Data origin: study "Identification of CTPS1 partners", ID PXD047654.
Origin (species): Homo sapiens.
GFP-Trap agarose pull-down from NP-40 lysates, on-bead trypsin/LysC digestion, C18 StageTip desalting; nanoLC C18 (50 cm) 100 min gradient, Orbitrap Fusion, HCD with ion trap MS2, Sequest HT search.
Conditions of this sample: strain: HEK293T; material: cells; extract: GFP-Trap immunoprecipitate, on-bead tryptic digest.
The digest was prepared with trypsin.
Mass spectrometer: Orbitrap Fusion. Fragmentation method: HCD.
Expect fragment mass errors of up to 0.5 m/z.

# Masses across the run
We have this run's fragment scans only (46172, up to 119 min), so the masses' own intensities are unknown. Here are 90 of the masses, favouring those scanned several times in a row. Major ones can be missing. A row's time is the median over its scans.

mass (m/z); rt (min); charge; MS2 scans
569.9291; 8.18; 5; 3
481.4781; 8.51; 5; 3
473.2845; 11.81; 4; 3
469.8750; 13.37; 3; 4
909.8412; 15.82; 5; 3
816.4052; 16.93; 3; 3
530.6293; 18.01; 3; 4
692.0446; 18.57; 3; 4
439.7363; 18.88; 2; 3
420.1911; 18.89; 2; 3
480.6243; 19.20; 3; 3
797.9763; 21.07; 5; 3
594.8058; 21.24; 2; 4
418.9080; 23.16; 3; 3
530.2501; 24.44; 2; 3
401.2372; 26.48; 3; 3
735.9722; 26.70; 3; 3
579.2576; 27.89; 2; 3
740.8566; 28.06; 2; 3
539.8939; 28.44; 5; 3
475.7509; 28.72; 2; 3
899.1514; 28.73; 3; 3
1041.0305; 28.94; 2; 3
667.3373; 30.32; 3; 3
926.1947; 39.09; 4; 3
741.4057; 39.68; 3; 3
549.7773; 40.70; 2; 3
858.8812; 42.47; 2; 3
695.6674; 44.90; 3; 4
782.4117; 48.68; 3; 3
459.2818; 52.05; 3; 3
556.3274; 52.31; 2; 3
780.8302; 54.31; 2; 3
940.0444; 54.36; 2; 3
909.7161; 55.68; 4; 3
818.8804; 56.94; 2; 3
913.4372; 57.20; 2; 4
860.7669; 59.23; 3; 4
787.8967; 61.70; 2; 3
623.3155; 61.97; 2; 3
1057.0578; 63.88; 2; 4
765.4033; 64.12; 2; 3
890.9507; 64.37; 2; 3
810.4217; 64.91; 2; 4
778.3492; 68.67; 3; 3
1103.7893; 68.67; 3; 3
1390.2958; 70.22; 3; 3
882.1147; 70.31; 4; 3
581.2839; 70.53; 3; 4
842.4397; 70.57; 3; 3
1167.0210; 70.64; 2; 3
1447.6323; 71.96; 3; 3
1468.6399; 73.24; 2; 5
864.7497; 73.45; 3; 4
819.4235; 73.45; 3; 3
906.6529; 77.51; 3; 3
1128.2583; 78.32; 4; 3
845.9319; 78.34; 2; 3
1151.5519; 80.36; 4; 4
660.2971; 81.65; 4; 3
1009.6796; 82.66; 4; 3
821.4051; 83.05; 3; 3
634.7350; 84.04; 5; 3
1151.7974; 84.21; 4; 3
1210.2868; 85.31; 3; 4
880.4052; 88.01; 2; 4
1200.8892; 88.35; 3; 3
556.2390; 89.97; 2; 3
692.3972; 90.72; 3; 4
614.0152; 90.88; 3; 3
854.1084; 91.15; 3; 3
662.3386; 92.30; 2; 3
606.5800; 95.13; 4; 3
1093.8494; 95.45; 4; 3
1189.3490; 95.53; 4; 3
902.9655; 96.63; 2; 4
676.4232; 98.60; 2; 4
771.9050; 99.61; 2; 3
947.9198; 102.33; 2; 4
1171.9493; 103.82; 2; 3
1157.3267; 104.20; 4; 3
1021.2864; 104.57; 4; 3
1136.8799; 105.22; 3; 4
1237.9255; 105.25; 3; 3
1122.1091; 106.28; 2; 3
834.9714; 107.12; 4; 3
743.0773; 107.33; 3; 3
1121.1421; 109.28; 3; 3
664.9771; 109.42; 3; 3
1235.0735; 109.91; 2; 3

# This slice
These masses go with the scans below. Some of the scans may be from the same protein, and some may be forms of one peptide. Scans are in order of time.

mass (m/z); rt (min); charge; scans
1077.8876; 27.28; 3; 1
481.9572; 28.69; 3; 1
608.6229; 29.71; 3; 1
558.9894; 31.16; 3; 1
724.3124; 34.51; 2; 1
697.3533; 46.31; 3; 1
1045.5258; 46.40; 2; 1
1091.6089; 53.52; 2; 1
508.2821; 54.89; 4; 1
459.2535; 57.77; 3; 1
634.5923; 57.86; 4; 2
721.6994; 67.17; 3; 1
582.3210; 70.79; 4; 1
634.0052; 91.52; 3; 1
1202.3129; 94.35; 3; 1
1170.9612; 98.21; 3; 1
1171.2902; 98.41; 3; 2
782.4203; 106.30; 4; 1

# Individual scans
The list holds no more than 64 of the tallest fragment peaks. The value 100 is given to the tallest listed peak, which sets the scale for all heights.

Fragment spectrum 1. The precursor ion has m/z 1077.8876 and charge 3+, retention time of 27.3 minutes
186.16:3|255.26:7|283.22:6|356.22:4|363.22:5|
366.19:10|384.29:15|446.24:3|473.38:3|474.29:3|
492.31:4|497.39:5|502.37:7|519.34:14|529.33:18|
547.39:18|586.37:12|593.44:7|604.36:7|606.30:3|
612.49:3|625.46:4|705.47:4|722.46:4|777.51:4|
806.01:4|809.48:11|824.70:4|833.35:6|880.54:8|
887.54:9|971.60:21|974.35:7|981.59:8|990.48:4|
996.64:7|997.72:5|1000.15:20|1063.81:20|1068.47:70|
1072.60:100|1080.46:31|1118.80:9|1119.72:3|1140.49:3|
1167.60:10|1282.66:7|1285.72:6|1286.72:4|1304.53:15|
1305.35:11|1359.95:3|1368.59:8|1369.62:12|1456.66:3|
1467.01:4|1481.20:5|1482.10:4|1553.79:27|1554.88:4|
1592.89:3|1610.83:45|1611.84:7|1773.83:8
Likeliest peptide: SPGVRQPGSSSSSAPGQPSTGVARPTVSSGPVPR (90%)
Protein: Protein SPT2 homolog (SPTY2D1, Q68D10)
Peak identities: y3^2 = 186.16 | b5 = 497.39 | b6 = 625.46 | b7-NH3 = 705.47 | b7 = 722.46 | y20^2 = 974.35 | y10 = 996.64 | y10+i = 997.72 | b24^2 = 1118.80 | b14 = 1285.72 | b14+i = 1286.72 | y28^2 = 1304.53

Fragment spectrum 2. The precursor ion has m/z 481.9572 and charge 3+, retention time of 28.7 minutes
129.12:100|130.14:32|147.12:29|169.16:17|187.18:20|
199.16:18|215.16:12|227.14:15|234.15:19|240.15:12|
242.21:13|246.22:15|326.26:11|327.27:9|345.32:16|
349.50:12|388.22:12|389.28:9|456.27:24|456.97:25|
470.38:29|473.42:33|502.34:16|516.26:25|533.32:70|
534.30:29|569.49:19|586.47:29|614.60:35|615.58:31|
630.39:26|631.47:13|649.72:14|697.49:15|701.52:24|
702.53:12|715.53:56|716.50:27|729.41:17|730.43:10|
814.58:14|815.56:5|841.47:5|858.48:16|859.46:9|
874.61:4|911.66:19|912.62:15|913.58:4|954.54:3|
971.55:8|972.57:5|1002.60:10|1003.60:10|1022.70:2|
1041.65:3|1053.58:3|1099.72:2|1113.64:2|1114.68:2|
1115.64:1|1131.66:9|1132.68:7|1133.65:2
Likeliest peptide: KQFEPVEIKVVK (99%)
Protein: Protein SPT2 homolog (SPTY2D1, Q68D10)
Peak identities: y1-H2O or b2^2 = 129.12 | y1 = 147.12 | b2-NH3 = 240.15 | y2 = 246.22 | y3 = 345.32 | y8^2 or y4-NH3 = 456.27 | y4 = 473.42 | b4-NH3 = 516.26 | b4 = 533.32 | b4+i = 534.30 | y5-NH3 = 569.49 | y5 = 586.47 | b5 = 630.39 | b5+i = 631.47 | b11^2 or y11-H2O^2 = 649.72 | y6-H2O = 697.49 | y6 = 715.53 | y6+i = 716.50 | b6 = 729.41 | y7 = 814.58 | y7+i = 815.56 | b7-NH3 = 841.47 | b7 = 858.48 | b7+i = 859.46 | y8 = 911.66 | b8-NH3 = 954.54 | b8 = 971.55 | b8+i = 972.57 | y9-H2O = 1022.70 | b9 = 1099.72

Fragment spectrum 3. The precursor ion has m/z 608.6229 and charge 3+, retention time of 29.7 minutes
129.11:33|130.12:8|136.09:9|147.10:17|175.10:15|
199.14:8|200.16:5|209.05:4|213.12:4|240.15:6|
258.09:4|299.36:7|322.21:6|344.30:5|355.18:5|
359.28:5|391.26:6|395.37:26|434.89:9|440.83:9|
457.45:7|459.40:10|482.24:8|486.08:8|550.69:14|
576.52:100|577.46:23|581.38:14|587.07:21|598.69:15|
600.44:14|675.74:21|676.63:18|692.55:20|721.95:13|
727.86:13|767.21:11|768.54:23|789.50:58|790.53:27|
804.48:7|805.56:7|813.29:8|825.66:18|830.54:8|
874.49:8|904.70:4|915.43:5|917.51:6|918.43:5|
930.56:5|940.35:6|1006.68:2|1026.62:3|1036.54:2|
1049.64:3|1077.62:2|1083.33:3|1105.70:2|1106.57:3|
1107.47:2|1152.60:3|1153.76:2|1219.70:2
Likeliest peptide: SSNGQMNGMKPPLSGYR (99%)
Protein: Protein SPT2 homolog (SPTY2D1, Q68D10)
Peak identities: Imm-Y = 136.09 | a2 = 147.10 | y1 or b2 = 175.10 | y3 or y7^2 = 395.37 | y8^2 = 459.40 | y4 = 482.24 | y15^3 = 550.69 | y12^2 = 675.74 | y6 = 692.55 | y14^2 = 768.54 | y7 = 789.50 | y7+i = 790.53 | y15^2 or b16^2 = 825.66 | y8 = 917.51 | y10 = 1105.70 | y11 = 1219.70

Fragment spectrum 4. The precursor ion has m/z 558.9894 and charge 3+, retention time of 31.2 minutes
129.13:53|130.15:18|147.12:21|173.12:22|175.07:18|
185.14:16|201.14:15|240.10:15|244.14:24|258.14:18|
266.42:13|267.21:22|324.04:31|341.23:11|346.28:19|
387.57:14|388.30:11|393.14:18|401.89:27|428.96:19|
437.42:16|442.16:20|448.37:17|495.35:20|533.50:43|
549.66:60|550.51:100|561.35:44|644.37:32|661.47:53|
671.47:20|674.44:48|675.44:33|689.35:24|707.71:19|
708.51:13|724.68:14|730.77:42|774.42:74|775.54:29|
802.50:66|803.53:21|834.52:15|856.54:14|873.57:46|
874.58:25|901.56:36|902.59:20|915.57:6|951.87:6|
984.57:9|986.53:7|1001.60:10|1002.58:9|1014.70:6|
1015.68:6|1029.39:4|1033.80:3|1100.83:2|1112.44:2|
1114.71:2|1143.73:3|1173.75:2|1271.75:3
Likeliest peptide: YRQLLQVIQEKEK (99%)
Protein: ESF1 homolog (ESF1, Q9H501)
Peak identities: y1-H2O = 129.13 | y1 = 147.12 | y2-H2O = 258.14 | y4^2 = 267.21 | y6^2 = 387.57 | b6^2 = 401.89 | y7^2 = 437.42 | b3 = 448.37 | y4 = 533.50 | b4 = 561.35 | y5-NH3 = 644.37 | y5 = 661.47 | b5 = 674.44 | y6 = 774.42 | y6+i = 775.54 | b6 = 802.50 | b6+i = 803.53 | y7-NH3 = 856.54 | y7 = 873.57 | y7+i = 874.58 | b7 = 901.56 | b7+i = 902.59 | y8-NH3 = 984.57 | y8 = 1001.60 | b8 = 1014.70 | y9 = 1114.71 | b10 = 1271.75

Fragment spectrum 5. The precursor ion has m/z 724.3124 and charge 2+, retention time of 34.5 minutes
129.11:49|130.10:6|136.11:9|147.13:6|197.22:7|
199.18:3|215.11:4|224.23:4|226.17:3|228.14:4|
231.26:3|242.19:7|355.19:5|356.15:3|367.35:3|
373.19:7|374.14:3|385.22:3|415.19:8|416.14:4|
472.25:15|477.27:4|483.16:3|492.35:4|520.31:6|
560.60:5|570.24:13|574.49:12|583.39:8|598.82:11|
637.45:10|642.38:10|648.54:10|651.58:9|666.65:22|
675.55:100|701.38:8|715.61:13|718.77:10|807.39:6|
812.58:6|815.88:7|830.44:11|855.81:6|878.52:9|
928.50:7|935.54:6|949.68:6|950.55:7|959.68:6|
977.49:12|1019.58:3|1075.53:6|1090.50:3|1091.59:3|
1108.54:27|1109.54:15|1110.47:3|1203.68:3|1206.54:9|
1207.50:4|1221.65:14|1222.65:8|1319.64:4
Likeliest peptide: KLMFKTEGPDS(ph)D (98%)
Protein: Cellular tumor antigen p53 (TP53, P04637)
Peak identities: b2-H2O = 224.23 | b2 = 242.19 | b3-H2O = 355.19 | b3 = 373.19 | b3+i = 374.14 | y4-H3PO4 = 415.19 | y5-H3PO4 = 472.25 | a4 = 492.35 | b4 = 520.31 | y5 = 570.24 | b10^2 = 574.49 | b5 = 648.54 | y11-H2O^2 = 651.58 | prec-H3PO4^2 = 675.55 | prec-H2O^2 = 715.61 | y8-H3PO4 = 830.44 | b7 = 878.52 | y8 = 928.50 | b8 = 935.54 | y9-H3PO4 = 977.49 | y9 = 1075.53 | y10-H3PO4 = 1108.54 | y10-H3PO4+i = 1109.54 | y10 = 1206.54 | y10+i = 1207.50 | y11-H3PO4 = 1221.65 | y11-H3PO4+i = 1222.65 | y11 = 1319.64

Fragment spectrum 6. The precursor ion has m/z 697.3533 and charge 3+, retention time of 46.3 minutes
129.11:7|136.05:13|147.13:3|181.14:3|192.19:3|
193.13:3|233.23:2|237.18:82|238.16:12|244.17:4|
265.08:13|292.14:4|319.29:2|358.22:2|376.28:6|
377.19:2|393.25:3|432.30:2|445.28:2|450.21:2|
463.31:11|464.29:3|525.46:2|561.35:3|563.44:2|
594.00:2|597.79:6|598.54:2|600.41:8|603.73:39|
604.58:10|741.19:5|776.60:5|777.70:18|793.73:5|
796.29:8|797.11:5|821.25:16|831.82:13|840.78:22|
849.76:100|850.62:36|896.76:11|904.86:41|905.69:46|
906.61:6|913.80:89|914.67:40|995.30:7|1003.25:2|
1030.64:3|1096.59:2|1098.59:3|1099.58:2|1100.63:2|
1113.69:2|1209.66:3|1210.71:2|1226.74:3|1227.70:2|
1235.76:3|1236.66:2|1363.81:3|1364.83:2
Likeliest peptide: TYQGSYGFRLGFLHSGTAK (99%)
Protein: Cellular tumor antigen p53 (TP53, P04637)
Peak identities: y1-H2O = 129.11 | Imm-Y = 136.05 | y1 = 147.13 | a2 = 237.18 | b2 = 265.08 | y3 = 319.29 | y4-H2O = 358.22 | b3 = 393.25 | b4 = 450.21 | y5 = 463.31 | y5+i = 464.29 | y6 = 600.41 | y14^2 = 777.70 | y15^2 = 821.25 | y16-H2O^2 = 840.78 | y16^2 = 849.76 | y17^2 = 913.80 | y18^2 = 995.30 | y10 = 1030.64

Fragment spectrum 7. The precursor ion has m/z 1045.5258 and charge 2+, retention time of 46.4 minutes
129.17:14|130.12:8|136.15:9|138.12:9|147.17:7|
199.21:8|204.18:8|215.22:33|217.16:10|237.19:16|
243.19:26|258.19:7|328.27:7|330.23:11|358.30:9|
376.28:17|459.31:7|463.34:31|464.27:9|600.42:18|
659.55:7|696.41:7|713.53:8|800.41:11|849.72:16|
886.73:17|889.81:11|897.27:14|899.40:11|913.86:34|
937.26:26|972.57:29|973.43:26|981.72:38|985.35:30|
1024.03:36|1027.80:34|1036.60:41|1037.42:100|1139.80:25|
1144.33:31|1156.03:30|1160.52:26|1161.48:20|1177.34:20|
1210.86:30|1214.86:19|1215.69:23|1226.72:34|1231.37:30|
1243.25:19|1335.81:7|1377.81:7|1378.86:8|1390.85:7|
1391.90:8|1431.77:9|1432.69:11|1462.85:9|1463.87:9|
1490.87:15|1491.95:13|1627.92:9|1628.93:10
The same neutral mass as scan 6, in a different charge state and at about the same time. Recurring here: scan 6's y1, y5, y6, y16^2 and y17^2.
Likeliest peptide: TYQGSYGFRLGFLHSGTAK (99%)
Protein: Cellular tumor antigen p53 (TP53, P04637)
Peak identities: y1-H2O = 129.17 | Imm-Y = 136.15 | y1 = 147.17 | a2 = 237.19 | y4-H2O = 358.30 | y4 = 376.28 | y9^2 = 459.31 | y5 = 463.34 | y5+i = 464.27 | y6 = 600.42 | y7-NH3 = 696.41 | y7 = 713.53 | y16^2 = 849.72 | y9-H2O = 899.40 | y17^2 = 913.86 | b18^2 = 972.57 | prec-H2O^2 = 1036.60 | prec-NH3^2 = 1037.42 | b12 = 1377.81 | y13 = 1390.85 | y13+i = 1391.90 | b13 = 1490.87 | b13+i = 1491.95 | b14 = 1627.92 | b14+i = 1628.93

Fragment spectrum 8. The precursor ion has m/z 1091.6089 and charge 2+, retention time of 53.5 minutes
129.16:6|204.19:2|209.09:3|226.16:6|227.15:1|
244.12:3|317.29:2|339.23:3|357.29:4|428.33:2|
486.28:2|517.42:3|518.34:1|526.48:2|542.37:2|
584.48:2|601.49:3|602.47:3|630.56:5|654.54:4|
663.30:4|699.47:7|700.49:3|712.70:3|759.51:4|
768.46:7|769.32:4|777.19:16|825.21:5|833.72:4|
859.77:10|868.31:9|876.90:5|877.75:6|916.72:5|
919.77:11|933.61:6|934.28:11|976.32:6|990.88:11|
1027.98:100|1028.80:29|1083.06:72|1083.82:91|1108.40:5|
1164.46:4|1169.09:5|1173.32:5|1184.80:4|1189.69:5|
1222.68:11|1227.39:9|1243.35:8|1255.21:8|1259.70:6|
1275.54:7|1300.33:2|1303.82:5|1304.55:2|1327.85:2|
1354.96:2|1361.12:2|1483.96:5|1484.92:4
Likeliest peptide: GTLRRDFNHINVELSLLGK (99%)
Protein: Large ribosomal subunit protein uL6 (RPL9, P32969)
Peak identities: y1-H2O = 129.16 | y2 = 204.19 | a3 = 244.12 | y3 = 317.29 | b4 = 428.33 | y5 = 517.42 | y5+i = 518.34 | b5 = 584.48 | y6 = 630.56 | b6 = 699.47 | b6+i = 700.49 | y7 = 759.51 | b13^2 = 777.19 | prec-H2O^2 = 1083.06 | y11 = 1222.68 | y13 = 1483.96 | y13+i = 1484.92

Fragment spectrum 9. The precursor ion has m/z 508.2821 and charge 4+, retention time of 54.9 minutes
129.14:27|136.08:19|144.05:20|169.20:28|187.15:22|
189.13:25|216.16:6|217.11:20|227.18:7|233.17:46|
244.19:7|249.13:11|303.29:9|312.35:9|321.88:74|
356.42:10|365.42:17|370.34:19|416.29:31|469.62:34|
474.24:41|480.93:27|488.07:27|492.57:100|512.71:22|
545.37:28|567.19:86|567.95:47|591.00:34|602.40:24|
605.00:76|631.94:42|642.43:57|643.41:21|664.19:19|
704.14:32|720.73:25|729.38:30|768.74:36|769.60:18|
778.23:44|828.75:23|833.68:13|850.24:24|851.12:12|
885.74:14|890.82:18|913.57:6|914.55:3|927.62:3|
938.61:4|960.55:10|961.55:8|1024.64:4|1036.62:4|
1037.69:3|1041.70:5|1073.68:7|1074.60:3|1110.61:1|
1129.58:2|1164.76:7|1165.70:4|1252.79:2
Likeliest peptide: M(ox)INTDLSRILKSPEIQR (99%)
Protein: Large ribosomal subunit protein uL4 (RPL4, P36578)
Peak identities: a2 = 233.17 | y2 = 303.29 | y5^2 = 321.88 | y6^2 = 365.42 | y3 = 416.29 | b8^2 = 474.24 | y12^3 = 480.93 | y4 = 545.37 | y15^3 = 591.00 | y5 = 642.43 | y5+i = 643.41 | y11^2 = 664.19 | b6 = 704.14 | y12^2 = 720.73 | y6 = 729.38 | y13^2 = 778.23 | y14^2 = 828.75 | y15^2 = 885.74

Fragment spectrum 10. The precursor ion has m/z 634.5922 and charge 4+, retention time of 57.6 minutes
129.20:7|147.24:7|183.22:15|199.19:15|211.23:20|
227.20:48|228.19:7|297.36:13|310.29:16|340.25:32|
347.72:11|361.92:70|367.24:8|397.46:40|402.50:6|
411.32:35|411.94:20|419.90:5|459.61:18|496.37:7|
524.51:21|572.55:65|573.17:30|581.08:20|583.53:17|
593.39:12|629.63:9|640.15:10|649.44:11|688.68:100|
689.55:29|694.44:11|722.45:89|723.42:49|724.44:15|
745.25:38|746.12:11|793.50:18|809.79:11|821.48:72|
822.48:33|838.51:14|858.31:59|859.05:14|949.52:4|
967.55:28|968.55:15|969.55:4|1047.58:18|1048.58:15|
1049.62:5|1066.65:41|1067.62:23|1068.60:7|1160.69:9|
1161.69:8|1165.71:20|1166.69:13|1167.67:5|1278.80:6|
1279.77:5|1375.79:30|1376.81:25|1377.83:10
Likeliest peptide: GHRIEEVPELPLVVEDKVEGYK (99%)
Protein: Large ribosomal subunit protein uL4 (RPL4, P36578)
Peak identities: y1-H2O = 129.20 | y1 = 147.24 | b5^2 = 297.36 | y2 = 310.29 | b6^2 = 361.92 | y3 = 367.24 | b7^2 = 411.32 | y7^2 = 419.90 | y12^3 or b8^2 = 459.61 | y4 = 496.37 | b9^2 = 524.51 | y15^3 = 572.55 | b10^2 = 581.08 | y10^2 = 583.53 | b5 = 593.39 | b11^2 = 629.63 | y11^2 = 640.15 | y12^2 = 688.68 | a6 = 694.44 | b6 = 722.45 | y6 = 723.42 | y6+i = 724.44 | y13^2 = 745.25 | a7 = 793.50 | y14^2 = 809.79 | b7 = 821.48 | b7+i = 822.48 | y7 = 838.51 | y15^2 = 858.31 | y8-H2O = 949.52 | y8 = 967.55 | y8+i = 968.55 | b9 = 1047.58 | y9 = 1066.65 | y9+i = 1067.62 | b10 = 1160.69 | b10+i = 1161.69 | y10 = 1165.71 | y10+i = 1166.69 | y11 = 1278.80 | y11+i = 1279.77 | y12 = 1375.79 | y12+i = 1376.81

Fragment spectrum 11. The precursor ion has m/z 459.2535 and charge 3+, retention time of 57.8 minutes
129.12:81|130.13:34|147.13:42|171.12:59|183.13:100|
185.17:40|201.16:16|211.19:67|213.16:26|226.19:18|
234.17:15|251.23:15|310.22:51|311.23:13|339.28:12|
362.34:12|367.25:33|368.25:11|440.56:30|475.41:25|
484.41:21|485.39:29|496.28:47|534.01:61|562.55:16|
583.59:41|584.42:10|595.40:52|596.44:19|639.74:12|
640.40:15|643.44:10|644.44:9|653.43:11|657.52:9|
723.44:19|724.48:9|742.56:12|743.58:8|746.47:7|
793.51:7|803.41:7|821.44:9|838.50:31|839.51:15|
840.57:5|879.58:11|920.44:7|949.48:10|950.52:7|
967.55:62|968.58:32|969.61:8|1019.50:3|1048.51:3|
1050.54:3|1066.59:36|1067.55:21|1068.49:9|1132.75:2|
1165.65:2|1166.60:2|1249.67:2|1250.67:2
Relative to scan 10, the neutral mass is about 1159.60 Da lighter. Recurring here: that scan's y3, y4, y6, y7, y8, y10, y10^2 and y11^2.
Likeliest peptide: PLVVEDKVEGYK (99%)
Protein: Large ribosomal subunit protein uL4 (RPL4, P36578)
Peak identities: y1-H2O = 129.12 | y1 = 147.13 | a2 = 183.13 | b2 = 211.19 | y2 or b3 = 310.22 | y6^2 = 362.34 | y3 = 367.25 | y3+i = 368.25 | y8-H2O^2 = 475.41 | y8^2 = 484.41 | y4 = 496.28 | y9^2 or b10^2 = 534.01 | y10^2 = 583.59 | y5 = 595.40 | y5+i = 596.44 | y11^2 = 639.74 | b6 = 653.43 | y6 = 723.44 | y6+i = 724.48 | y7-NH3 = 821.44 | y7 = 838.50 | y7+i = 839.51 | y8-H2O = 949.48 | y8 = 967.55 | y8+i = 968.58 | y9 or b10 = 1066.59 | y10 = 1165.65

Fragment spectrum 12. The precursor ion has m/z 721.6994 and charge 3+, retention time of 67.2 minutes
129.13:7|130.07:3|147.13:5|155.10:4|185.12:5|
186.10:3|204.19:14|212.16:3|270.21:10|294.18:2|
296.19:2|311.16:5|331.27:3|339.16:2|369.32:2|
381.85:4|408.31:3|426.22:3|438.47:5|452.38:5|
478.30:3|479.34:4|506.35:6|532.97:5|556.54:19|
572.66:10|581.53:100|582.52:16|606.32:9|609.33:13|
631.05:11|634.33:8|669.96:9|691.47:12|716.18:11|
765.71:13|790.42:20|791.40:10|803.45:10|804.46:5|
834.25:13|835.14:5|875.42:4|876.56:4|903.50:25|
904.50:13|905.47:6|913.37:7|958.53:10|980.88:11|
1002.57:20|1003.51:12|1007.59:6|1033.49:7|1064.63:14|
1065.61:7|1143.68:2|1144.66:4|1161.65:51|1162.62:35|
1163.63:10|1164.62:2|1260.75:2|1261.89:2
Likeliest peptide: unknown

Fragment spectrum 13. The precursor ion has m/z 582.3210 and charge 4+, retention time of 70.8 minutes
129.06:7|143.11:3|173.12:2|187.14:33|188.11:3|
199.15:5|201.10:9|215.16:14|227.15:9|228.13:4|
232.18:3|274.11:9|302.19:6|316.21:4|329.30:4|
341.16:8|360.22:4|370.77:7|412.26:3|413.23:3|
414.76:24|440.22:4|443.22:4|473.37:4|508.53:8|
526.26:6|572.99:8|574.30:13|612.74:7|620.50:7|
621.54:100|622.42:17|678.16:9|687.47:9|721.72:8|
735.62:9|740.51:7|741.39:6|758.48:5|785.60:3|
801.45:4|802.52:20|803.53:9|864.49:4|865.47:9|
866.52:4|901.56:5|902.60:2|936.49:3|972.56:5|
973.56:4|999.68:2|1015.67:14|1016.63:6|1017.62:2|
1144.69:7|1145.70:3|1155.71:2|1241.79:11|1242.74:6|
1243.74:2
Likeliest peptide: TILSNQTVDIPENVDITLKGR (99%)
Protein: Large ribosomal subunit protein uL6 (RPL9, P32969)
Peak identities: a2 = 187.14 | b2 = 215.16 | y2 = 232.18 | y3 = 360.22 | y11^3 = 414.76 | y4 = 473.37 | y9^2 = 508.53 | y10^2 = 572.99 | y5 = 574.30 | y11^2 = 621.54 | y12^2 = 678.16 | y6 = 687.47 | y13^2 = 735.62 | b7-H2O = 740.51 | b7 = 758.48 | y7 = 802.52 | y7+i = 803.53 | y8 = 901.56 | y8+i = 902.60 | b9 = 972.56 | b9+i = 973.56 | y9 = 1015.67 | y9+i = 1016.63 | y10 = 1144.69 | y10+i = 1145.70 | y11 = 1241.79 | y11+i = 1242.74

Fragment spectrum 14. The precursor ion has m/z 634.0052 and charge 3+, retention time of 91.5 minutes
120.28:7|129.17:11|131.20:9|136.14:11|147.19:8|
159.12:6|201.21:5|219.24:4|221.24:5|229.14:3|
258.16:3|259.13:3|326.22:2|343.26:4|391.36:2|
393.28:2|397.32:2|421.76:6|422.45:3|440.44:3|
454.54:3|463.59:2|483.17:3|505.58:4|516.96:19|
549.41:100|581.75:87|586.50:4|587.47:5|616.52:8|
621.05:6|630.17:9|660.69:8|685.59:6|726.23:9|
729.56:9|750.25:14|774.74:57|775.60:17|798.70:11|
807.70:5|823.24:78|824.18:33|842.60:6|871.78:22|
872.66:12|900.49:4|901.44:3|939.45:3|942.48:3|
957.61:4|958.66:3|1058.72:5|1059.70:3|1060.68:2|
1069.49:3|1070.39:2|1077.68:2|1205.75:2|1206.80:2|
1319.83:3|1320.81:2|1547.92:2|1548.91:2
Likeliest peptide: SAPPPMNFTDLLRLAEK (99%)
Protein: Protein SPT2 homolog (SPTY2D1, Q68D10)
Peak identities: Imm-F = 120.28 | y1-H2O = 129.17 | a2 = 131.20 | y1 = 147.19 | b2 = 159.12 | y2-H2O = 258.16 | y13^3 = 516.96 | y14^3 = 549.41 | y15^3 = 581.75 | b11^2 = 586.50 | y5 = 616.52 | y11^2 = 660.69 | y12^2 = 726.23 | y6 = 729.56 | y13^2 = 774.74 | y14^2 = 823.24 | y15^2 = 871.78 | y8 = 957.61 | y8+i = 958.66 | y9 = 1058.72 | y9+i = 1059.70 | y10 = 1205.75 | y10+i = 1206.80 | y11 = 1319.83 | y11+i = 1320.81 | y13 = 1547.92 | y13+i = 1548.91

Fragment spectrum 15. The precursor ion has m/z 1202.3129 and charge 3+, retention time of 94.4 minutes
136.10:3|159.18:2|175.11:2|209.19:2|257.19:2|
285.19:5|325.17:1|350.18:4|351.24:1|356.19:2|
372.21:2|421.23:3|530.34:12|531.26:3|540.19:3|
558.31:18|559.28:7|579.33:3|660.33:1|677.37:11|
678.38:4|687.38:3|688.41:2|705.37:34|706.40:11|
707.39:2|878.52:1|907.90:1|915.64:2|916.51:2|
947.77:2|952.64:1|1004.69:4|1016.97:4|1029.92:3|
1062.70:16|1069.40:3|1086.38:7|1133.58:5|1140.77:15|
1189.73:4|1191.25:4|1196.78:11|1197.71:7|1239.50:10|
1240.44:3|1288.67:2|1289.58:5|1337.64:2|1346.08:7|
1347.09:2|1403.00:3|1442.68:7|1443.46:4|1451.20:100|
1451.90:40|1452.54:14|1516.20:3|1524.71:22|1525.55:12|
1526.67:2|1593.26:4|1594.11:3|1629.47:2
Likeliest peptide: SVYAHFPINVVIQENGSLVEIRNFLGEKYIR (99%)
Protein: Large ribosomal subunit protein uL6 (RPL9, P32969)
Peak identities: Imm-Y = 136.10 | y1 = 175.11 | b3 = 350.18 | b3+i = 351.24 | b4 = 421.23 | a5 = 530.34 | b5-H2O = 540.19 | b5 = 558.31 | b5+i = 559.28 | y4 = 579.33 | a6 = 677.37 | b6-H2O = 687.38 | b6 = 705.37 | b6+i = 706.40 | y7 = 878.52 | y17^2 = 1004.69 | y27^3 = 1062.70 | y18^2 = 1069.40 | y29^3 = 1140.77 | y20^2 = 1189.73 | prec-H2O^3 = 1196.78 | y21^2 = 1239.50 | y22^2 = 1288.67 | y23^2 = 1346.08 | y25^2 = 1451.20 | b13-NH3 = 1451.90 | y26^2 = 1524.71 | y27^2 = 1593.26

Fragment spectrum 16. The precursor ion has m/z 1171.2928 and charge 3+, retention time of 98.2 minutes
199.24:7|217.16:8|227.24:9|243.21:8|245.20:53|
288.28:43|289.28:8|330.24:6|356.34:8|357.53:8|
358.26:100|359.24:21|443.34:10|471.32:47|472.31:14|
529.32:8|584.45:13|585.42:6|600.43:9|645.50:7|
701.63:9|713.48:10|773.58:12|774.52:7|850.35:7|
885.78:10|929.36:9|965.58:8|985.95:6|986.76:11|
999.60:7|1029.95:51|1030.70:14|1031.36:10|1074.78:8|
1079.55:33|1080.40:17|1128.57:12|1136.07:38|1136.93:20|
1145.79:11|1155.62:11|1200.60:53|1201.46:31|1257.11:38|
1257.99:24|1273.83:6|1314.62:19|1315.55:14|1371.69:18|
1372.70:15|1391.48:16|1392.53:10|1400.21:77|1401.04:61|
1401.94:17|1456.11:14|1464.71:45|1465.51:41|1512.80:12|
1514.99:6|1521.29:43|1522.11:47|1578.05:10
Likeliest peptide: DELILEGNDIELVSN(deam)SAALIQQATTVKNKDIR (60%); or DELILEGNDIELVSNSAALIQ(deam)QATTVKNKDIR (15%); or DELILEGNDIELVSNSAALIQQ(deam)ATTVKNKDIR (5%)
Localization is not certain.
Protein: Large ribosomal subunit protein uL6 (RPL9, P32969), if the peptide is right
Peak identities (top candidate): a2 = 217.16 | b2 = 245.20 | y2 = 288.28 | a3 = 330.24 | b3 = 358.26 | b3+i = 359.24 | a4 = 443.34 | b4 = 471.32 | b4+i = 472.31 | b5 = 584.45 | b5+i = 585.42 | y5 = 645.50 | y12^2 = 701.63 | b6 = 713.48 | y6 = 773.58 | y6+i = 774.52 | y15^2 = 850.35 | y16^2 = 885.78 | y17^2 = 929.36 | y18^2 = 986.76 | b9 = 999.60 | y19^2 = 1029.95 | y9 = 1074.78 | y20^2 = 1079.55 | y21^2 = 1136.07 | y10 = 1145.79 | y22^2 = 1200.60 | y23^2 = 1257.11 | y11 = 1273.83 | y24^2 = 1314.62 | y25^2 = 1371.69 | y26-H2O^2 = 1391.48 | y26^2 = 1400.21 | y27^2 = 1464.71 | y13 = 1514.99 | y28^2 = 1521.29 | y29^2 = 1578.05

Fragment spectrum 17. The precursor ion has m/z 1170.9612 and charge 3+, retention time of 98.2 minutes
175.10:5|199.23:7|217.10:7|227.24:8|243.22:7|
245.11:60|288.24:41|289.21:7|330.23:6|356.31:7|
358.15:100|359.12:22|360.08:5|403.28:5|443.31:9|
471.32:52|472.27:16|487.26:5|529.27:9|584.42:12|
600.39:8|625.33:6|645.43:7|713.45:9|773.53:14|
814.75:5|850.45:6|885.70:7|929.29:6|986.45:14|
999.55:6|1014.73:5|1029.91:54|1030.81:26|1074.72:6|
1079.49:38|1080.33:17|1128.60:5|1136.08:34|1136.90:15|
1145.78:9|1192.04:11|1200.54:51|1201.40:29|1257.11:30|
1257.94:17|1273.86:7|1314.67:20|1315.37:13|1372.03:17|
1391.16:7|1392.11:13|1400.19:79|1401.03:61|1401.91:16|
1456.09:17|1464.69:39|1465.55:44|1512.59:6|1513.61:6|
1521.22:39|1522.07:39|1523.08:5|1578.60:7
Likeliest peptide: DELILEGNDIELVSNSAALIQQATTVKNKDIR (99%)
Protein: Large ribosomal subunit protein uL6 (RPL9, P32969)
Peak identities: y1 = 175.10 | a2 = 217.10 | b2 = 245.11 | y2 = 288.24 | a3 = 330.23 | b3 = 358.15 | b3+i = 359.12 | y3 = 403.28 | a4 = 443.31 | b4 = 471.32 | b4+i = 472.27 | y8^2 = 487.26 | b5 = 584.42 | y5 = 645.43 | b6 = 713.45 | y6 = 773.53 | y14^2 = 814.75 | y16^2 = 885.70 | y17^2 = 929.29 | y18^2 = 986.45 | b9 = 999.55 | y19^2 = 1029.91 | y9 = 1074.72 | y20^2 = 1079.49 | y10-NH3 = 1128.60 | y21^2 = 1136.08 | y10 = 1145.78 | y22^2 = 1200.54 | y23^2 = 1257.11 | y11 = 1273.86 | y24^2 = 1314.67 | y26^2 = 1400.19 | y27^2 = 1464.69 | y28^2 = 1521.22

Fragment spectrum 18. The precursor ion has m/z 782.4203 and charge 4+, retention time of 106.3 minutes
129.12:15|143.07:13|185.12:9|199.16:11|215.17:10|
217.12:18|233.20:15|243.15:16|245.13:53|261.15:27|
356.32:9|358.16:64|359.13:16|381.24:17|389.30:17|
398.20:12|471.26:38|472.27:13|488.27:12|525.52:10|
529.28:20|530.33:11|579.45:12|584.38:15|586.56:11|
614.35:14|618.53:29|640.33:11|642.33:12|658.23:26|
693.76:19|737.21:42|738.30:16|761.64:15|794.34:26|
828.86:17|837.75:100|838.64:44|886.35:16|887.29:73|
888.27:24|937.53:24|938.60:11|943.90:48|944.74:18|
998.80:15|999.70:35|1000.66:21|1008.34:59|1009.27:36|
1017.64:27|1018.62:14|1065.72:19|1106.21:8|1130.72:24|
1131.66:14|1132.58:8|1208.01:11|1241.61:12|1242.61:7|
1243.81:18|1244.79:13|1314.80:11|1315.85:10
Relative to scan 17, this peptide measures about 384.21 Da lighter. The peaks in common include that scan's b2, b3, b4 and b5. Shifted by that mass, divided by the ion's charge: scan 17's y5 to 261.15 (y2 here), y6 to 389.30 (y3 here), y10 to 761.64 (y7 here), y17^2 to 737.21 (y14^2 here), y18^2 to 794.34 (y15^2 here).
Likeliest peptide: DELILEGNDIELVSNSAALIQQATTVKNK (99%)
Protein: Large ribosomal subunit protein uL6 (RPL9, P32969)
Peak identities: y1-H2O = 129.12 | a2 = 217.12 | y2-H2O = 243.15 | b2 = 245.13 | y2 = 261.15 | b3 = 358.16 | b3+i = 359.13 | y7^2 = 381.24 | y3 = 389.30 | b4 = 471.26 | b4+i = 472.27 | y4 = 488.27 | b5 = 584.38 | y14^2 = 737.21 | y7 = 761.64 | y15^2 = 794.34 | y16^2 = 837.75 | y17^2 = 887.29 | y18^2 = 943.90 | y19^2 = 1008.34 | y9 = 1017.64 | y9+i = 1018.62 | y10 = 1130.72 | y10+i = 1131.66 | y23^2 = 1208.01 | b11 = 1241.61 | b11+i = 1242.61 | y11 = 1243.81 | y11+i = 1244.79 | y12 = 1314.80 | y12+i = 1315.85

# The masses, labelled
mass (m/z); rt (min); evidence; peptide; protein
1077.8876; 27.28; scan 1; SPGVRQPGSSSSSAPGQPSTGVARPTVSSGPVPR; SPTY2D1
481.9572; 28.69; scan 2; KQFEPVEIKVVK; SPTY2D1
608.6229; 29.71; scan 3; SSNGQMNGMKPPLSGYR; SPTY2D1
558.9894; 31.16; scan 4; YRQLLQVIQEKEK; ESF1
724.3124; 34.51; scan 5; KLMFKTEGPDS(ph)D; TP53
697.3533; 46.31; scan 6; TYQGSYGFRLGFLHSGTAK; TP53
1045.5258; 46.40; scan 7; TYQGSYGFRLGFLHSGTAK; TP53
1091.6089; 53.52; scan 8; GTLRRDFNHINVELSLLGK; RPL9
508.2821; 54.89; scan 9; M(ox)INTDLSRILKSPEIQR; RPL4
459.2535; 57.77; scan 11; PLVVEDKVEGYK; RPL4
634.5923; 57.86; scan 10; GHRIEEVPELPLVVEDKVEGYK; RPL4
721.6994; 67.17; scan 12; unlabelled; -
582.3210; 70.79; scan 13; TILSNQTVDIPENVDITLKGR; RPL9
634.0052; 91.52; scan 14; SAPPPMNFTDLLRLAEK; SPTY2D1
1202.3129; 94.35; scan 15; SVYAHFPINVVIQENGSLVEIRNFLGEKYIR; RPL9
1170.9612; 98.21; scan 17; DELILEGNDIELVSNSAALIQQATTVKNKDIR; RPL9
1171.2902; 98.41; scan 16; DELILEGNDIELVSN(deam)SAALIQQATTVKNKDIR (uncertain); RPL9, if the peptide is right
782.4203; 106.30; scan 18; DELILEGNDIELVSNSAALIQQATTVKNK; RPL9

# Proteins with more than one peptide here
- Scans 1, 2, 3 and 14: 4 peptides of Protein SPT2 homolog (SPTY2D1, Q68D10). These scans cover residues 162-190, 365-398 and 551-567 of its 685 residues.
- Scans 5, 6 and 7: 2 peptides of Cellular tumor antigen p53 (TP53, P04637). These scans cover residues 102-120 and 382-393 of its 393 residues.
- Scans 8, 13, 15, 17 and 18: 5 peptides of Large ribosomal subunit protein uL6 (RPL9, P32969). These scans cover residues 3-23, 32-50, 94-124 and 142-173 of its 192 residues. Scan 16 may belong here too.
- Scans 9, 10 and 11: 3 peptides of Large ribosomal subunit protein uL4 (RPL4, P36578). These scans cover residues 141-162 and 284-300 of its 427 residues.